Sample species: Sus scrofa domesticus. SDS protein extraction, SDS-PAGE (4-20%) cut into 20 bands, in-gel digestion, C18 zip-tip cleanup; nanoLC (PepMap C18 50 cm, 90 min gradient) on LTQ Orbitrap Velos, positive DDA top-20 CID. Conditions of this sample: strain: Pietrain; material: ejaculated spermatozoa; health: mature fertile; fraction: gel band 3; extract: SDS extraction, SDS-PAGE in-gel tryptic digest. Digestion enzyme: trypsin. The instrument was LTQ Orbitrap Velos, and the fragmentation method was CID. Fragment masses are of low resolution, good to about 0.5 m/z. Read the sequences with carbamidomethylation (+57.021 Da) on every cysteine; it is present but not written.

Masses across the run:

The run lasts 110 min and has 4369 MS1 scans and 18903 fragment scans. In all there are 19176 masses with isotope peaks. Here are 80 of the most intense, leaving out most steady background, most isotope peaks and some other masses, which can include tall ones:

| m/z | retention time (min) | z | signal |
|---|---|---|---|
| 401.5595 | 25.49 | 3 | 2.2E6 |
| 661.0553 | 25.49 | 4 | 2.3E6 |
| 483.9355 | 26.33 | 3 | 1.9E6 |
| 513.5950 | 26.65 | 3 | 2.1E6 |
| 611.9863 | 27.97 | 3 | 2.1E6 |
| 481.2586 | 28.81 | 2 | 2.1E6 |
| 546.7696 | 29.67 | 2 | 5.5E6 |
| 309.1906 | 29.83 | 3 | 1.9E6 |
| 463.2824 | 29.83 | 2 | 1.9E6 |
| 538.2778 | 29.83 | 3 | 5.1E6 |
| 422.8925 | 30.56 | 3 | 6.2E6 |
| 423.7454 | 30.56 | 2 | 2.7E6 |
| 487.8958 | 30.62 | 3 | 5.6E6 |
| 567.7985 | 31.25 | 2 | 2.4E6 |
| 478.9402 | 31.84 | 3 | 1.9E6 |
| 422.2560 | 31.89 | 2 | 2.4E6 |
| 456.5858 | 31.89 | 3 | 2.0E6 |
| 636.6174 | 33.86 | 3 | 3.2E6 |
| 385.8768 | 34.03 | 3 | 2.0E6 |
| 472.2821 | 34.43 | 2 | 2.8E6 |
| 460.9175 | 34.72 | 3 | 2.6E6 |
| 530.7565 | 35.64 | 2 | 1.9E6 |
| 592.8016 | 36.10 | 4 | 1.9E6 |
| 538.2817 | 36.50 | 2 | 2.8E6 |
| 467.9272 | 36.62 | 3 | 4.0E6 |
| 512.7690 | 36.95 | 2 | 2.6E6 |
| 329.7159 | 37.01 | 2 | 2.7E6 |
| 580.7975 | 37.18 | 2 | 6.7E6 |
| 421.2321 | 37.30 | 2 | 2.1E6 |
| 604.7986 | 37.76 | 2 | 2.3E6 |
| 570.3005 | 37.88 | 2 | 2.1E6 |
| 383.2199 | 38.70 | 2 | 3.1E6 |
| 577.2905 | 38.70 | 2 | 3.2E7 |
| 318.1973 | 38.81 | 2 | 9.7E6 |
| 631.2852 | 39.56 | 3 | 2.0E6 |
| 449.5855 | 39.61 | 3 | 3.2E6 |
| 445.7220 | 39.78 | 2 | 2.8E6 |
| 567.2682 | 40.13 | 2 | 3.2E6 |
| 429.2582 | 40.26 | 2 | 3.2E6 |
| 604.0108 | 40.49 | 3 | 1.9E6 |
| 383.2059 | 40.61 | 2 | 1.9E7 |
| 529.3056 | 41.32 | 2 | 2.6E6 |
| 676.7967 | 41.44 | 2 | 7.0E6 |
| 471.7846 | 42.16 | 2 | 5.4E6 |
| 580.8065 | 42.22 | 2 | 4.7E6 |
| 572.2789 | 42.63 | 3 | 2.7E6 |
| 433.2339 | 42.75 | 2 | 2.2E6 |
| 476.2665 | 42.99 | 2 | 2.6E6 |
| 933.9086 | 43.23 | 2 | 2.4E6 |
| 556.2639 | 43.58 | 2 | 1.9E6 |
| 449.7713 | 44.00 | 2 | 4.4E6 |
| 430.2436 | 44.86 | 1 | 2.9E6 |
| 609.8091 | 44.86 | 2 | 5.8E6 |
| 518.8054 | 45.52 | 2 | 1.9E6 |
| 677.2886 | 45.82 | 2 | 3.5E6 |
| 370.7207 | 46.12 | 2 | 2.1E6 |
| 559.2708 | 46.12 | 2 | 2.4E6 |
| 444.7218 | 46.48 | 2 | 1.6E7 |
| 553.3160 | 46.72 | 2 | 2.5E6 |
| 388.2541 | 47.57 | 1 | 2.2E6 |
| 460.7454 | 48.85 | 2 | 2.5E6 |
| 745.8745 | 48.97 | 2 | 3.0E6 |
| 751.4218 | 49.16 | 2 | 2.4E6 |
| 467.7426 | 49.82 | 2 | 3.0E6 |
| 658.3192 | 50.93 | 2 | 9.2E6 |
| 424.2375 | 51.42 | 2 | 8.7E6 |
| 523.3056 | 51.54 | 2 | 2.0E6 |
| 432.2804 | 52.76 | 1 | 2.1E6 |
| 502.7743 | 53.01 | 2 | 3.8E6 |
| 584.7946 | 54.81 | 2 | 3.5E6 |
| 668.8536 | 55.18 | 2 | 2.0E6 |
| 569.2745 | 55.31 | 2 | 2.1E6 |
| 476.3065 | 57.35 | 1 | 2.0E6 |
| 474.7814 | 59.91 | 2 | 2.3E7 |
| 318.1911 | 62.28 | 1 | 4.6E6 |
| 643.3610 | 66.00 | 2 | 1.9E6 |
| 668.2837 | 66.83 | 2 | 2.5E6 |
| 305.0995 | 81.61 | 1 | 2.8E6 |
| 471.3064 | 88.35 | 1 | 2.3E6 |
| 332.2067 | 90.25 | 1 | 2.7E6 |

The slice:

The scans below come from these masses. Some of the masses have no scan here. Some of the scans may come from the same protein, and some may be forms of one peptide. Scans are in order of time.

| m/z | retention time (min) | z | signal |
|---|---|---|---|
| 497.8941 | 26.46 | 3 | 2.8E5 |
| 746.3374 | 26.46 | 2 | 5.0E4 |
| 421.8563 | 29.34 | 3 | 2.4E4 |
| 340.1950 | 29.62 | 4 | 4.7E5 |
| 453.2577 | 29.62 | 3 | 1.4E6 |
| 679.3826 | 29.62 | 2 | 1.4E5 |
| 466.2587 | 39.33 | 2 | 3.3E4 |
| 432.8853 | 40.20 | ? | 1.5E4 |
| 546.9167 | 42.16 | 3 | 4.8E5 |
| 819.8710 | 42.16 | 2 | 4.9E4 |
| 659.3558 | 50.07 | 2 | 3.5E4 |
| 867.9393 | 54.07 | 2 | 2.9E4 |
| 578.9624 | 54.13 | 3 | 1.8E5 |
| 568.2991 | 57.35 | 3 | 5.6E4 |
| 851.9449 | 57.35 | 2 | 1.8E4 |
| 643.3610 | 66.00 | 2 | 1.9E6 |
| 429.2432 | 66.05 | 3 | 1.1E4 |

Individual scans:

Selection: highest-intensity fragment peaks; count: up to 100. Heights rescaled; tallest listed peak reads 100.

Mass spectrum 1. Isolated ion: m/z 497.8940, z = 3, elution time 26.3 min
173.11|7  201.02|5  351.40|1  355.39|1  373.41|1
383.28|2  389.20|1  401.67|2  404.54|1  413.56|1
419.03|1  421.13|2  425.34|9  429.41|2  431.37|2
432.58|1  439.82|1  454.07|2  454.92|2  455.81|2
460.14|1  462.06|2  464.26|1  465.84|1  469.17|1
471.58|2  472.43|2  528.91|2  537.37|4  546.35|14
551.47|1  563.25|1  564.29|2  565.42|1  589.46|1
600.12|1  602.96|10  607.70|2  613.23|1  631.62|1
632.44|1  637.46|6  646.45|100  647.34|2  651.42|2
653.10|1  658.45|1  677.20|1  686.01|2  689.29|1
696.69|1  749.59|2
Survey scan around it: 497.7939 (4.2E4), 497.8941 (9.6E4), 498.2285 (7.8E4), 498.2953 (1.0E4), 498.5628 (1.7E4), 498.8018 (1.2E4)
Peak identities:
mz,ion
564.29,y5
602.96,y10²⁺
646.45,y11²⁺ +S
431.37,y11³⁺
201.02,b2 +SL
537.37,y9-H2O²⁺
637.46,y11-H2O²⁺
425.34,y11-H2O³⁺
173.11,a2
546.35,y9²⁺ or y5-H2O
Best match: SLSLECTHCTAGR
ID confidence: very high, 99%

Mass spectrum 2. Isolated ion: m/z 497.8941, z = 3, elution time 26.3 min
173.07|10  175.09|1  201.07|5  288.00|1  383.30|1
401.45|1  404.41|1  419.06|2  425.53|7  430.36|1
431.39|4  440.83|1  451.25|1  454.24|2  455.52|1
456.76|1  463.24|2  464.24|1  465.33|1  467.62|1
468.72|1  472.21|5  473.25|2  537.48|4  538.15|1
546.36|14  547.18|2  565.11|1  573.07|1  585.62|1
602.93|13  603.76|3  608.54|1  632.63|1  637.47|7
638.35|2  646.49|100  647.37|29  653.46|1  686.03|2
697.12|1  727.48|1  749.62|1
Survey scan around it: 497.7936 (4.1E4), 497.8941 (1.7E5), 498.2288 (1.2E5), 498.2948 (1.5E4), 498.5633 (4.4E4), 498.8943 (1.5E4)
Same precursor as scan 1 and at about the same time. The peaks in common include that scan's b2, y10²⁺, y11²⁺ and y11³⁺.
Peak identities:
mz,ion
546.36,y9²⁺
602.93,y10²⁺ +L
646.49,y11²⁺ +S
431.39,y11³⁺
201.07,b2 +SL
637.47,y11-H2O²⁺
173.07,a2
Best match: SLSLECTHCTAGR
ID confidence: very high, 99%

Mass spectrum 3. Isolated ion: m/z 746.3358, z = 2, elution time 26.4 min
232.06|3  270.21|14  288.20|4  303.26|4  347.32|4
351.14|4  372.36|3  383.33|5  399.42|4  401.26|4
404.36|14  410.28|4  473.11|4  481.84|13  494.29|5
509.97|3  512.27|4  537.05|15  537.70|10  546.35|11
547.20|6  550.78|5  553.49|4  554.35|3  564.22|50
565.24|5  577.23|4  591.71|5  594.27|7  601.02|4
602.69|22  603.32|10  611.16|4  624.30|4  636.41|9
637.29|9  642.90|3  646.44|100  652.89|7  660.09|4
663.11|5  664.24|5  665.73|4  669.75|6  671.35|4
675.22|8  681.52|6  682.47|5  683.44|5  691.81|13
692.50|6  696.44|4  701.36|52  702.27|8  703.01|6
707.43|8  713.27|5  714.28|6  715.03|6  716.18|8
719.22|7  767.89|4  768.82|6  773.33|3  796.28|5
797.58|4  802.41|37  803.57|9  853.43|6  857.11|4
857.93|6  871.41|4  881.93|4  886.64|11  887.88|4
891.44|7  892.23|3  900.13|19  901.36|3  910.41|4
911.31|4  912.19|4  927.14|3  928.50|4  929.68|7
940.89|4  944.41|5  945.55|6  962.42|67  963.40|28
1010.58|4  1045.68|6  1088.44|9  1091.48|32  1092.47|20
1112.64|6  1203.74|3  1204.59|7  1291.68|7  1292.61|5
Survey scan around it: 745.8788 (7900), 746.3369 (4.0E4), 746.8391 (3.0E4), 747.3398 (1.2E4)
Same neutral mass as scan 1, in a different charge state and at about the same time. Shared peaks include scan 1's y5, y10²⁺ and y11²⁺.
Peak identities:
mz,ion
303.26,y3 +AGR
404.36,y4 +T
564.22,y5 +C
701.36,y6 +H
802.41,y7 +T
962.42,y8 +C
481.84,y8²⁺
1091.48,y9 +E
1204.59,y10 +L
602.69,y10²⁺
1291.68,y11 +S
646.44,y11²⁺
288.20,b3 +SLS
401.26,b4 +L
928.50,b8
1088.44,b9 +C
683.44,y6-H2O
944.41,y8-H2O
270.21,b3-H2O
383.33,b4-H2O
512.27,b5-H2O
773.33,b7-H2O
910.41,b8-H2O
546.35,y9²⁺ or y5-H2O
565.24,y5 iso1
702.27,y6 iso1
803.57,y7 iso1
963.40,y8 iso1
1092.47,y9 iso1
1292.61,y11 iso1
Best match: SLSLECTHCTAGR
ID confidence: very high, 99%

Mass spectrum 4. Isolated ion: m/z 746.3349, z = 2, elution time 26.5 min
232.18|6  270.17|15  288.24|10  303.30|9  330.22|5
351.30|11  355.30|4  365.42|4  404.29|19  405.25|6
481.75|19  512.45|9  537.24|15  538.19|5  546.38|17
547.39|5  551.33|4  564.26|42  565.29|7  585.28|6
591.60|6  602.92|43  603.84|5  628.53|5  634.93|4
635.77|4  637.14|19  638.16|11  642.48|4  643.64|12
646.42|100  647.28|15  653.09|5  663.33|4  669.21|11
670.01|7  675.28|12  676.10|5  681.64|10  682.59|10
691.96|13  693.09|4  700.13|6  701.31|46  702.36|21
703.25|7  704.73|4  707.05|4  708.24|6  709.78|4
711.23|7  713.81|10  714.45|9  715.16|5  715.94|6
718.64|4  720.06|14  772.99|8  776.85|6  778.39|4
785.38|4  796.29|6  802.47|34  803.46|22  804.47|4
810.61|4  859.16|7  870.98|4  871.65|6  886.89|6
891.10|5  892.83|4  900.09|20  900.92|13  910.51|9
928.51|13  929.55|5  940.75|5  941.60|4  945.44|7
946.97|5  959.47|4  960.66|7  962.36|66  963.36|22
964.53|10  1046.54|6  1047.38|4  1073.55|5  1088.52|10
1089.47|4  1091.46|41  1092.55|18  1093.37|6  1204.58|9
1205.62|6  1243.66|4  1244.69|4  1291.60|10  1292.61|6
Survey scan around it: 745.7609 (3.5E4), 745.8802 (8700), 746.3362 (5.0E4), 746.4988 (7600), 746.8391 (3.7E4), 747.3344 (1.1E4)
Same precursor as scan 3 and at about the same time. Recurring here: that scan's y7, y8, y8²⁺, y9, y10, y10²⁺, y11 and y11²⁺.
Peak identities:
mz,ion
232.18,y2 +GR
303.30,y3 +A
404.29,y4 +T
564.26,y5 +C
701.31,y6 +H
351.30,y6²⁺
802.47,y7 +T
962.36,y8 +C
481.75,y8²⁺
1091.46,y9 +E
546.38,y9²⁺
1204.58,y10 +L
602.92,y10²⁺
1291.60,y11 +S
646.42,y11²⁺
288.24,b3 +SLS
928.51,b8
1088.52,b9 +C
785.38,y7-NH3
945.44,y8-NH3
537.24,y9-H2O²⁺
270.17,b3-H2O
910.51,b8-H2O
405.25,y4 iso1
565.29,y5 iso1
702.36,y6 iso1
803.46,y7 iso1
929.55,b8 iso1
963.36,y8 iso1
1089.47,b9 iso1
1092.55,y9 iso1
1205.62,y10 iso1
1292.61,y11 iso1
Best match: SLSLECTHCTAGR
ID confidence: very high, 99%

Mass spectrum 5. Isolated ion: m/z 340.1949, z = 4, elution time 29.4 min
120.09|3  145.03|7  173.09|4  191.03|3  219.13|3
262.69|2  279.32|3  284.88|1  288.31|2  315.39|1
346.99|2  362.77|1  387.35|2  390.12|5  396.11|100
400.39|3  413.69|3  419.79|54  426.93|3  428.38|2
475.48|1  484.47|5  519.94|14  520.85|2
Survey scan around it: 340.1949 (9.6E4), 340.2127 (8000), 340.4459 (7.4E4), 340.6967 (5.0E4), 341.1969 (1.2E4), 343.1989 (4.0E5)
Peak identities:
mz,ion
262.69,y4²⁺
426.93,y7²⁺ +KTV
484.47,y8²⁺ +D
519.94,y9²⁺ +A
396.11,y10³⁺ +F
419.79,y11³⁺ +A
173.09,b2 +TA
120.09,imm F
Best match: TAFADKTVHVLR
ID confidence: very high, 99%

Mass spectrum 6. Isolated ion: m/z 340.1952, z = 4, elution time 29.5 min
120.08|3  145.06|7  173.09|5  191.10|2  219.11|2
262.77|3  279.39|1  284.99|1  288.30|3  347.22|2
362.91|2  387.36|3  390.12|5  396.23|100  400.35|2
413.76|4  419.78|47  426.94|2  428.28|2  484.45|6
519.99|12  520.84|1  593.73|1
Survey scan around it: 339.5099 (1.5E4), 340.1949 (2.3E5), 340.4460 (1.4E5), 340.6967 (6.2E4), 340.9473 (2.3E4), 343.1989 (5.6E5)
The same precursor as scan 5 and at about the same time. The peaks in common include scan 5's b2, y4²⁺, y7²⁺, y8²⁺, y9²⁺, y10³⁺ and y11³⁺.
Peak identities:
mz,ion
288.30,y2 +LR
387.36,y3 +V
262.77,y4²⁺ +H
362.91,y6²⁺ +TV
426.94,y7²⁺ +K
484.45,y8²⁺ +D
519.99,y9²⁺ +A
396.23,y10³⁺ +F
419.78,y11³⁺ +A
173.09,b2 +TA
120.08,imm F
Best match: TAFADKTVHVLR
ID confidence: very high, 99%

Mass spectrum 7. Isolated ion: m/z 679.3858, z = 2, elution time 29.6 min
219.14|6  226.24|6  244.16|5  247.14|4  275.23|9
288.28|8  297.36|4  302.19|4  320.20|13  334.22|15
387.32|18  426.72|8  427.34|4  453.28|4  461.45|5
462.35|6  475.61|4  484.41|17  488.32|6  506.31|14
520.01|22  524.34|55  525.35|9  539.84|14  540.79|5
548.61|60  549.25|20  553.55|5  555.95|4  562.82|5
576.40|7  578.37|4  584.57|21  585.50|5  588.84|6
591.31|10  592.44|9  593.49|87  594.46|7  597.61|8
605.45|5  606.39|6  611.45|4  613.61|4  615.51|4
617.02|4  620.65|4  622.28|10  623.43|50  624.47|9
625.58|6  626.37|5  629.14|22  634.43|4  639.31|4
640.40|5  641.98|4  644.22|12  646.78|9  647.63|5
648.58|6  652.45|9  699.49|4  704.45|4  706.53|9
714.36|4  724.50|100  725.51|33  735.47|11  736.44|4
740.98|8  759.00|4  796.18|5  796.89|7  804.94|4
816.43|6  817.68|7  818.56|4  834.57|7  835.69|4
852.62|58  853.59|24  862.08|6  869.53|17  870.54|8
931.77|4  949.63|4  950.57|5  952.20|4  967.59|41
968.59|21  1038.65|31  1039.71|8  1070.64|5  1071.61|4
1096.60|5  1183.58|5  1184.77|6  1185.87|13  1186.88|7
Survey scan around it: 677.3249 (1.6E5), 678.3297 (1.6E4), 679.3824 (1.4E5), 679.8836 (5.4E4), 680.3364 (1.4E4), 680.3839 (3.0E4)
Same neutral mass as scan 6, in a different charge state and at about the same time. Recurring here: scan 6's y2, y3, y8²⁺ and y9²⁺.
Peak identities:
mz,ion
288.28,y2 +LR
387.32,y3 +V
524.34,y4 +H
623.43,y5 +V
724.50,y6 +T
852.62,y7 +K
967.59,y8 +D
484.41,y8²⁺
1038.65,y9 +A
520.01,y9²⁺
1185.87,y10 +F
593.49,y10²⁺
629.14,y11²⁺ +A
320.20,b3 +TAF
506.31,b5 +AD
634.43,b6 +K
735.47,b7 +T
1070.64,b10 +VHV
605.45,y5-H2O
706.53,y6-H2O
949.63,y8-H2O
950.57,y8-NH3
584.57,y10-H2O²⁺
302.19,b3-H2O
488.32,b5-H2O
816.43,b8-H2O
525.35,y4 iso1
624.47,y5 iso1
725.51,y6 iso1
736.44,b7 iso1
853.59,y7 iso1
968.59,y8 iso1
1039.71,y9 iso1
1186.88,y10 iso1
Best match: TAFADKTVHVLR
ID confidence: very high, 99%

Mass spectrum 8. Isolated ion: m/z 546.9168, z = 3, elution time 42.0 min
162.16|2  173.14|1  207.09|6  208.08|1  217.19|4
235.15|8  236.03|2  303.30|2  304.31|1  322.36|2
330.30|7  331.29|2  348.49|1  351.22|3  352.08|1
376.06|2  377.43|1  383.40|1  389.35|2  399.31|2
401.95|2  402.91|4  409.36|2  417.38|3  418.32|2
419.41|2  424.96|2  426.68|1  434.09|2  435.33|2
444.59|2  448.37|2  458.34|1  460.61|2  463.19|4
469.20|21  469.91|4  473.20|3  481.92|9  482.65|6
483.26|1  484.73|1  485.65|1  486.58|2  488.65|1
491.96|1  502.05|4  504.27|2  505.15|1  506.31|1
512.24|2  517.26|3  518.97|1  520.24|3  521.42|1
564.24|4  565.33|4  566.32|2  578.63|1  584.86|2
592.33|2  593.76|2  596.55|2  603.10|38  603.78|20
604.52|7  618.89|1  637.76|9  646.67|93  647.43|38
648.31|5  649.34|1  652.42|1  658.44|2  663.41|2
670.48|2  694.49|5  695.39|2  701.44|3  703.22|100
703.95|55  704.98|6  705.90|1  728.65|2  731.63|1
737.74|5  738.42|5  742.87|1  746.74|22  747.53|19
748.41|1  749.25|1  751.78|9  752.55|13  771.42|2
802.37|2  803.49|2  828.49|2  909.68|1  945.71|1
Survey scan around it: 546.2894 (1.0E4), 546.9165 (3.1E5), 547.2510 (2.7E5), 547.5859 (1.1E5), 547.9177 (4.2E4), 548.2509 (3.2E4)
Compared with scan 1, the neutral mass is about 147.07 Da heavier. The peaks in common include scan 1's y5, y10²⁺ and y11²⁺.
Peak identities:
mz,ion
303.30,y3 +AGR
564.24,y5 +CT
701.44,y6 +H
481.92,y8²⁺ +CT
603.10,y10²⁺ +LE
646.67,y11²⁺ +S
703.22,y12²⁺ +L
469.20,y12³⁺
746.74,y13²⁺ +S
235.15,b2 +FS
703.95,b12²⁺
217.19,b2-H2O
207.09,a2
637.76,y11-NH3²⁺ or y11-H2O²⁺
Best match: FSLSLECTHCTAGR
ID confidence: very high, 99%

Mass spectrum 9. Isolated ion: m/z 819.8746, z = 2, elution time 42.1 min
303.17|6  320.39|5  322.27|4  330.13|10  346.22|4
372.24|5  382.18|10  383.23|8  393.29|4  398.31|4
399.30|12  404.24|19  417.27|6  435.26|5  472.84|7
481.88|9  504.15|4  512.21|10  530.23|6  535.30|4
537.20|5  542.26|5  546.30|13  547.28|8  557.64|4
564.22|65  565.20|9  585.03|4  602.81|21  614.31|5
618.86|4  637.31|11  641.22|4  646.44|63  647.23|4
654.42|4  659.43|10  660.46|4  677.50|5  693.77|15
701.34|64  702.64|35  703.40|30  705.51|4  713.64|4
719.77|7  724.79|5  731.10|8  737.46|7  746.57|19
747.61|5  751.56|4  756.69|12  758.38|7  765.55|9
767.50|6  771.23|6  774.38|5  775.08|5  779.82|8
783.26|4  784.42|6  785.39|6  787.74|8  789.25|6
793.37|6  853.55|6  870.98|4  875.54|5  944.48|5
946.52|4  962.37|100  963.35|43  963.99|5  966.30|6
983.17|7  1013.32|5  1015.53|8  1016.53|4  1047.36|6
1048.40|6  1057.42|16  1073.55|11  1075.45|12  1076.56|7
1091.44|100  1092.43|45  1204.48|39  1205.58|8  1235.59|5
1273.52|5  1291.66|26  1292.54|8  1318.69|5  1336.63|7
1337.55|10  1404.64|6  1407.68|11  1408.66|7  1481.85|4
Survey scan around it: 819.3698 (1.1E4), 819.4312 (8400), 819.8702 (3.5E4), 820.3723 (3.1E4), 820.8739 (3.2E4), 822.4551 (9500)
The same neutral mass as scan 8, in a different charge state and at about the same time. Recurring here: scan 8's y3, y5, y6, y8²⁺, y10²⁺, y11²⁺ and y13²⁺.
Peak identities:
mz,ion
303.17,y3 +AGR
404.24,y4 +T
564.22,y5 +C
701.34,y6 +H
962.37,y8 +CT
481.88,y8²⁺
1091.44,y9 +E
1204.48,y10 +L
602.81,y10²⁺
1291.66,y11 +S
646.44,y11²⁺
1404.64,y12 +L
702.64,y12²⁺
746.57,y13²⁺ +S
435.26,b4
677.50,b6 +LE
1075.45,b9 +CTH
1235.59,b10 +C
1336.63,b11 +T
1407.68,b12 +A
784.42,y7-H2O
785.39,y7-NH3
944.48,y8-H2O
1273.52,y11-H2O
637.31,y11-H2O²⁺
693.77,y12-H2O²⁺
330.13,b3-H2O
417.27,b4-H2O
530.23,b5-H2O
659.43,b6-H2O
1057.42,b9-H2O
546.30,y5-H2O or y9²⁺
565.20,y5 iso1
660.46,b6-H2O iso1
963.35,y8 iso1
1076.56,b9 iso1
1092.43,y9 iso1
1205.58,y10 iso1
1292.54,y11 iso1
1408.66,b12 iso1
Best match: FSLSLECTHCTAGR
ID confidence: very high, 99%

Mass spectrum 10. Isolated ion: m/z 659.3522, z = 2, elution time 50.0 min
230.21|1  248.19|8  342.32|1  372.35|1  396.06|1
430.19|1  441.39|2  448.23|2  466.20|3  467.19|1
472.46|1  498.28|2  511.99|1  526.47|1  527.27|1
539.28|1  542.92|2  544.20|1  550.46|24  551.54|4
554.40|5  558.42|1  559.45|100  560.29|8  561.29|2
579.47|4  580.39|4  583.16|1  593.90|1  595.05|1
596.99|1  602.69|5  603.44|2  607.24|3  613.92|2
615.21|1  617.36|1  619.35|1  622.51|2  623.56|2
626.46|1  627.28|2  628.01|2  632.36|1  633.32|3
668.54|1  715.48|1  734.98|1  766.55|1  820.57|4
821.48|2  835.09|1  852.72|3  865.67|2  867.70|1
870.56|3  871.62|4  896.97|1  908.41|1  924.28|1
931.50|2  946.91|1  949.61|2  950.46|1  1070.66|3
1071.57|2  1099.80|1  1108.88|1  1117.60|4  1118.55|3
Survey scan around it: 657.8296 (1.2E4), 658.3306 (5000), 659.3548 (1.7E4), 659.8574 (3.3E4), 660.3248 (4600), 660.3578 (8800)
Peak identities:
mz,ion
248.19,y2 +TK
466.20,y3 +W(diox)
579.47,y4 +L
820.57,y7 +GIA
949.61,y8 +E
1117.60,y10 +PA
559.45,y10²⁺
498.28,b5
852.72,b9
1070.66,b10 +W(diox)
633.32,y5-NH3
550.46,y10-H2O²⁺
821.48,y7 iso1
950.46,y8 iso1
1071.57,b10 iso1
1118.55,y10 iso1
Best match: ISPAEGIALW(diox)TK
ID confidence: high, 90%

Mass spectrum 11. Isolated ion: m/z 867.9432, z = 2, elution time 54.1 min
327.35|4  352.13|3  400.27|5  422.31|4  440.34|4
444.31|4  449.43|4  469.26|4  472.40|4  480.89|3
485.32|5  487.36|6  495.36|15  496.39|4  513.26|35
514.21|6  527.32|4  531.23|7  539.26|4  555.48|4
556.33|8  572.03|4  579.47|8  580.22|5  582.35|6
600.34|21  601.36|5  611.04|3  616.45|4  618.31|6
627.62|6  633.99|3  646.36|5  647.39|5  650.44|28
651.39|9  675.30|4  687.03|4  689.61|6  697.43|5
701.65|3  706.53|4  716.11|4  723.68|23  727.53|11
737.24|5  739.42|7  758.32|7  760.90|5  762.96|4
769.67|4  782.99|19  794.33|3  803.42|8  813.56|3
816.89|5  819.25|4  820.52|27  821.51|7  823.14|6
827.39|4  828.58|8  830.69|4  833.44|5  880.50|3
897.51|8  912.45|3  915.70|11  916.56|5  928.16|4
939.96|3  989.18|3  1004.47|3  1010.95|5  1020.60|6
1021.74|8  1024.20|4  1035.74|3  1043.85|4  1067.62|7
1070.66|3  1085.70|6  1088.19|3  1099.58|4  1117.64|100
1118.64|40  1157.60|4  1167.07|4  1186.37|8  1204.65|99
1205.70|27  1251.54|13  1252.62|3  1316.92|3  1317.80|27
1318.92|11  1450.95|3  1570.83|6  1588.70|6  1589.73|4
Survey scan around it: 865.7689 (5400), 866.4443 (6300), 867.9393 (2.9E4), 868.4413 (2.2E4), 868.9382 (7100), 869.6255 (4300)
Relative to scan 10, this peptide measures about 417.18 Da heavier. The peaks in common include that scan's y4, y7 and y10.
Peak identities:
mz,ion
579.47,y4
650.44,y5 +A
820.52,y7 +GI
1020.60,y9 +AE
1117.64,y10 +P
1204.65,y11 +S
1317.80,y12 +I
723.68,y13²⁺ +K
618.31,b5
1085.70,b10
1099.58,y10-H2O
400.27,b3-H2O
513.26,b4-H2O
600.34,b5-H2O
697.43,b6-H2O
897.51,b8-H2O
1067.62,b10-H2O
1570.83,b14-H2O
803.42,y14²⁺ or y7-NH3
651.39,y5 iso1
821.51,y7 iso1
1118.64,y10 iso1
1205.70,y11 iso1
1318.92,y12 iso1
Best match: ECKISPAEGIALW(diox)TK
ID confidence: high, 85%
Not ruled out: none of these (very low, 15%)

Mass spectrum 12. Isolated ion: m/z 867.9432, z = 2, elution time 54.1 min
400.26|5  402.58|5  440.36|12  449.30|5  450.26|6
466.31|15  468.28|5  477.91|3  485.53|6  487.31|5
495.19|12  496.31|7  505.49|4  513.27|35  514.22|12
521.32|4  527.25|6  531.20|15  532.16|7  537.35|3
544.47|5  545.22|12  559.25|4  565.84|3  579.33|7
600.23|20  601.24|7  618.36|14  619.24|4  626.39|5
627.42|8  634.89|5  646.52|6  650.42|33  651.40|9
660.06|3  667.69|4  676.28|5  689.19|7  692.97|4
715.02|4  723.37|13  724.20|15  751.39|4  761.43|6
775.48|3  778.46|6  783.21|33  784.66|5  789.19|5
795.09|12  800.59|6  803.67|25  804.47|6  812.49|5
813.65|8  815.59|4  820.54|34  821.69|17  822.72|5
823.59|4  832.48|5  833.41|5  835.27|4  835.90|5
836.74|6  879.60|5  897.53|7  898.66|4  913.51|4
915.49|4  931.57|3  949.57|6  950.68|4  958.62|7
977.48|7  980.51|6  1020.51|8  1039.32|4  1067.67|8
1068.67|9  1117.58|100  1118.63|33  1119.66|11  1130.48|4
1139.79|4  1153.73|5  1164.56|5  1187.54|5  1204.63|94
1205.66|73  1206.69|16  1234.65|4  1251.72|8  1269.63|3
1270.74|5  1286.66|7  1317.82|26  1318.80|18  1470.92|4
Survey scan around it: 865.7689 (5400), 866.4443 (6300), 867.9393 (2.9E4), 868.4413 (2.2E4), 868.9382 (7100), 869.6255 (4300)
Same precursor as scan 11 and at about the same time. Shared peaks include scan 11's y4, y5, y7, y9, y10, y11, y12 and y13²⁺.
Peak identities:
mz,ion
466.31,y3 +W(diox)TK
579.33,y4 +L
650.42,y5 +A
820.54,y7 +GI
949.57,y8 +E
1020.51,y9 +A
1117.58,y10 +P
1204.63,y11 +S
1317.82,y12 +I
723.37,y13²⁺ +K
803.67,y14²⁺ +C
531.20,b4
618.36,b5 +S
915.49,b8 +PAE
1269.63,b12
449.30,y3-NH3
931.57,y8-H2O
400.26,b3-H2O
513.27,b4-H2O
600.23,b5-H2O
897.53,b8-H2O
1067.67,b10-H2O
1251.72,b12-H2O
619.24,b5 iso1
651.40,y5 iso1
821.69,y7 iso1
898.66,b8-H2O iso1
950.68,y8 iso1
1118.63,y10 iso1
1205.66,y11 iso1
1318.80,y12 iso1
Best match: ECKISPAEGIALW(diox)TK
ID confidence: high, 90%

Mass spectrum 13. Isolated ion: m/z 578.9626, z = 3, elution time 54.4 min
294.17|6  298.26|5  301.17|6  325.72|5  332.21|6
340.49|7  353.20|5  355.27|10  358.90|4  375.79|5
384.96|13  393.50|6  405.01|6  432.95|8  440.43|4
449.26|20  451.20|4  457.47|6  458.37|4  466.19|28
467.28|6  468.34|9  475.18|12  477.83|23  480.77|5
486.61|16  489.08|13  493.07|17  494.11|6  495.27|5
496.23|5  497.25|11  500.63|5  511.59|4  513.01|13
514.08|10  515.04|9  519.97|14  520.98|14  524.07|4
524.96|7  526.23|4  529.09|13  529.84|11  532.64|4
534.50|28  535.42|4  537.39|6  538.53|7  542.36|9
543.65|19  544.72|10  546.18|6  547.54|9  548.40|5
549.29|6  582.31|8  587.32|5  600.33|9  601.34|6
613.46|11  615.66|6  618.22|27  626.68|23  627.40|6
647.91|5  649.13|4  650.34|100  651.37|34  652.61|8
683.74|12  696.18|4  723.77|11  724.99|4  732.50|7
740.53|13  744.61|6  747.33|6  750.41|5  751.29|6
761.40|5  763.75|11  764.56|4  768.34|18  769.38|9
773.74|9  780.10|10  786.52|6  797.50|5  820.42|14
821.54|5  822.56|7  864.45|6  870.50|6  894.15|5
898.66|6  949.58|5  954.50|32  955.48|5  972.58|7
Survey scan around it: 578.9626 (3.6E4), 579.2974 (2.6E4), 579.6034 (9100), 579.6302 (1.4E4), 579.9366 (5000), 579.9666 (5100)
Peak identities: -
Best match: none found

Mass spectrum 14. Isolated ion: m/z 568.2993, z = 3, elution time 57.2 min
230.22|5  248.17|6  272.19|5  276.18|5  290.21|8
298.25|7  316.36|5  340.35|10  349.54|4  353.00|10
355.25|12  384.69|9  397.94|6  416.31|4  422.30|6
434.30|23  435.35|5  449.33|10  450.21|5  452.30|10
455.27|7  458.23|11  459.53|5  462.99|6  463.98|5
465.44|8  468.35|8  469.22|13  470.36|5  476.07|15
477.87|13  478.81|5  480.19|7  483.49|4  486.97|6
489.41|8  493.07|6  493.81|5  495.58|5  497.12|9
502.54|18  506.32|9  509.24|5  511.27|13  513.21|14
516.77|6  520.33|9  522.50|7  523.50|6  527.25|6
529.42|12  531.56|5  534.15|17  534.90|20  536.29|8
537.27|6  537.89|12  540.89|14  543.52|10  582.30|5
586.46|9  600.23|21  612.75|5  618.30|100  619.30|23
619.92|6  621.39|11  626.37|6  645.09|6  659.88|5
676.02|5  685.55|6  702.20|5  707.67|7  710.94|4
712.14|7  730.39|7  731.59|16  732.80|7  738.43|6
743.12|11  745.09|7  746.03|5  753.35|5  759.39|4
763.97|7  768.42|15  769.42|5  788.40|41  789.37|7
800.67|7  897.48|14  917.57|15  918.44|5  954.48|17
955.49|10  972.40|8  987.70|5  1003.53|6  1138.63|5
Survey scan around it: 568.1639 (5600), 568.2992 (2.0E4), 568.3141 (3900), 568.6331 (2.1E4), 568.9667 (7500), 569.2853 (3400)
Against scan 12, the neutral mass is about 32.00 Da lighter. Shifted by that mass: scan 12's y3 to 434.30, y7 to 788.40, y8 to 917.57.
Peak identities:
mz,ion
248.17,y2 +TK
434.30,y3 +W
731.59,y6 +IAL
788.40,y7 +G
917.57,y8 +E
290.21,b2 +EC
458.23,b8²⁺
972.40,b9 +G
230.22,y2-H2O
416.31,y3-H2O
529.42,y4-H2O
513.21,b4-H2O
768.42,b7-H2O
384.69,b7-H2O²⁺
897.48,b8-H2O
449.33,b8-H2O²⁺
954.48,b9-H2O
477.87,b9-H2O²⁺
543.52,y10²⁺ or b10²⁺
618.30,y5 or b5
435.35,y3 iso1
769.42,b7-H2O iso1
789.37,y7 iso1
918.44,y8 iso1
955.49,b9-H2O iso1
Best match: ECKISPAEGIALWTK
ID confidence: very high, 99%

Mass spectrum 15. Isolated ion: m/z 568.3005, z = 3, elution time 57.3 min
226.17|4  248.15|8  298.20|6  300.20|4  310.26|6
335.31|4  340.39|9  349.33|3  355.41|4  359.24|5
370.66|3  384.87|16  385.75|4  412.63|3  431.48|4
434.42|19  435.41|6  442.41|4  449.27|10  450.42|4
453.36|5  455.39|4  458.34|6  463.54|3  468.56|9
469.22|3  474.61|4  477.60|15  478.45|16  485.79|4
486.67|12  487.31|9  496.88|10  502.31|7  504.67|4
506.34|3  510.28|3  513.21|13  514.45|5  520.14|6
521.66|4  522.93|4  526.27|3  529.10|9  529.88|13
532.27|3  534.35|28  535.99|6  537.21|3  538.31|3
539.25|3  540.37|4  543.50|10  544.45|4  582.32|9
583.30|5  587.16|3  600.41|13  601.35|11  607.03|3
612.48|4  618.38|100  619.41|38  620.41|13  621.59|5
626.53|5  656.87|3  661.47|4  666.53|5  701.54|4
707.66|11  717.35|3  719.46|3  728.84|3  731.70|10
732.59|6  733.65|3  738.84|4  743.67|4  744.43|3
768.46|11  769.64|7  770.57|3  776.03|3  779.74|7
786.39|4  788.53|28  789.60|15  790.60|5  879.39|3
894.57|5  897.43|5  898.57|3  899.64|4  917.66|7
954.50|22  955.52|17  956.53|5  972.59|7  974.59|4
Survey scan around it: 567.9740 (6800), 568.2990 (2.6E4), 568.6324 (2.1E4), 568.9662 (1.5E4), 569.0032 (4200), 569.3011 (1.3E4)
The same precursor as scan 14 and at about the same time. The peaks in common include that scan's b9, y2, y3, y6, y7 and y8.
Peak identities:
mz,ion
248.15,y2 +TK
434.42,y3 +W
731.70,y6 +IAL
788.53,y7 +G
917.66,y8 +E
707.66,y13²⁺
786.39,b7
972.59,b9 +EG
513.21,b4-H2O
768.46,b7-H2O
384.87,b7-H2O²⁺
449.27,b8-H2O²⁺
954.50,b9-H2O
486.67,b9²⁺ or y9-NH3²⁺
534.35,b10-H2O²⁺ or y10-H2O²⁺
543.50,b10²⁺ or y10²⁺
600.41,y5-H2O or b5-H2O
618.38,y5 or b5
435.41,y3 iso1
732.59,y6 iso1
769.64,b7-H2O iso1
789.60,y7 iso1
Best match: ECKISPAEGIALWTK
ID confidence: very high, 99%

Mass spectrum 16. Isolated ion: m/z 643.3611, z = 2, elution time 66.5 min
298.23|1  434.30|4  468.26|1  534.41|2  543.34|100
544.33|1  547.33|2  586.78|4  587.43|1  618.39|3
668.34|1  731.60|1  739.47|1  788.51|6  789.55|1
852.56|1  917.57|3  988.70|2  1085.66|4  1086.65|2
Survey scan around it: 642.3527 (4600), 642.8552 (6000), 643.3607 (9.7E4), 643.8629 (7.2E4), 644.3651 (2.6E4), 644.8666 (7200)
Relative to scan 10, the neutral mass is about 31.98 Da lighter. The peaks in common include that scan's b9. Shifted by that mass: that scan's y3 to 434.30, y4 to 547.33, y7 to 788.51, y8 to 917.57, y10 to 1085.66.
Peak identities:
mz,ion
434.30,y3 +WTK
547.33,y4 +L
618.39,y5 +A
788.51,y7 +GI
917.57,y8 +E
1085.66,y10 +PA
543.34,y10²⁺
586.78,y11²⁺ +S
298.23,b3 +ISP
739.47,b8
852.56,b9 +L
534.41,y10-H2O²⁺
789.55,y7 iso1
1086.65,y10 iso1
Best match: ISPAEGIALWTK
ID confidence: very high, 99%

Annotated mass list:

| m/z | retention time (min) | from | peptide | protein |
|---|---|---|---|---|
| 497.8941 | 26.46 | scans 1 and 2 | SLSLECTHCTAGR | Polycystin family receptor for egg jelly (A0A8D0Z542) |
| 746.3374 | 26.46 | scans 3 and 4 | SLSLECTHCTAGR | Polycystin family receptor for egg jelly (A0A8D0Z542) |
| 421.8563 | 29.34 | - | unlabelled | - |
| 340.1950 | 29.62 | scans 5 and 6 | TAFADKTVHVLR | Polycystin family receptor for egg jelly (A0A8D0Z542) |
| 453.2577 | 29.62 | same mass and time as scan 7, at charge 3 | TAFADKTVHVLR | Polycystin family receptor for egg jelly (A0A8D0Z542) |
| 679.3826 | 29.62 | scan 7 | TAFADKTVHVLR | Polycystin family receptor for egg jelly (A0A8D0Z542) |
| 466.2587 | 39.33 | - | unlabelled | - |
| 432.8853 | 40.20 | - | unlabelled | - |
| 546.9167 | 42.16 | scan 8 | FSLSLECTHCTAGR | Polycystin family receptor for egg jelly (A0A8D0Z542) |
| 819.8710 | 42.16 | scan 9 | FSLSLECTHCTAGR | Polycystin family receptor for egg jelly (A0A8D0Z542) |
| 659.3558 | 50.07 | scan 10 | ISPAEGIALW(diox)TK | Polycystin family receptor for egg jelly (A0A8D0Z542) |
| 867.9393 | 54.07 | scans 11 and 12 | ECKISPAEGIALW(diox)TK | Polycystin family receptor for egg jelly (A0A8D0Z542) |
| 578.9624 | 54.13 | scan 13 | unlabelled | - |
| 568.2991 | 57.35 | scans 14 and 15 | ECKISPAEGIALWTK | Polycystin family receptor for egg jelly (A0A8D0Z542) |
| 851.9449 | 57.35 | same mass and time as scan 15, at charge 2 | ECKISPAEGIALWTK | Polycystin family receptor for egg jelly (A0A8D0Z542) |
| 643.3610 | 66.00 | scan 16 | ISPAEGIALWTK | Polycystin family receptor for egg jelly (A0A8D0Z542) |
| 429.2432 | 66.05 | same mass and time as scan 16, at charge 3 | ISPAEGIALWTK | Polycystin family receptor for egg jelly (A0A8D0Z542) |

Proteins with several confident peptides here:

- Scans 1, 2, 3, 4, 5, 6, 7, 8, 9, 10, 11, 12, 14, 15 and 16: 5 peptides of Polycystin family receptor for egg jelly (A0A8D0Z542). These scans cover residues 436-447, 471-484 and 561-575 of its 2256 residues.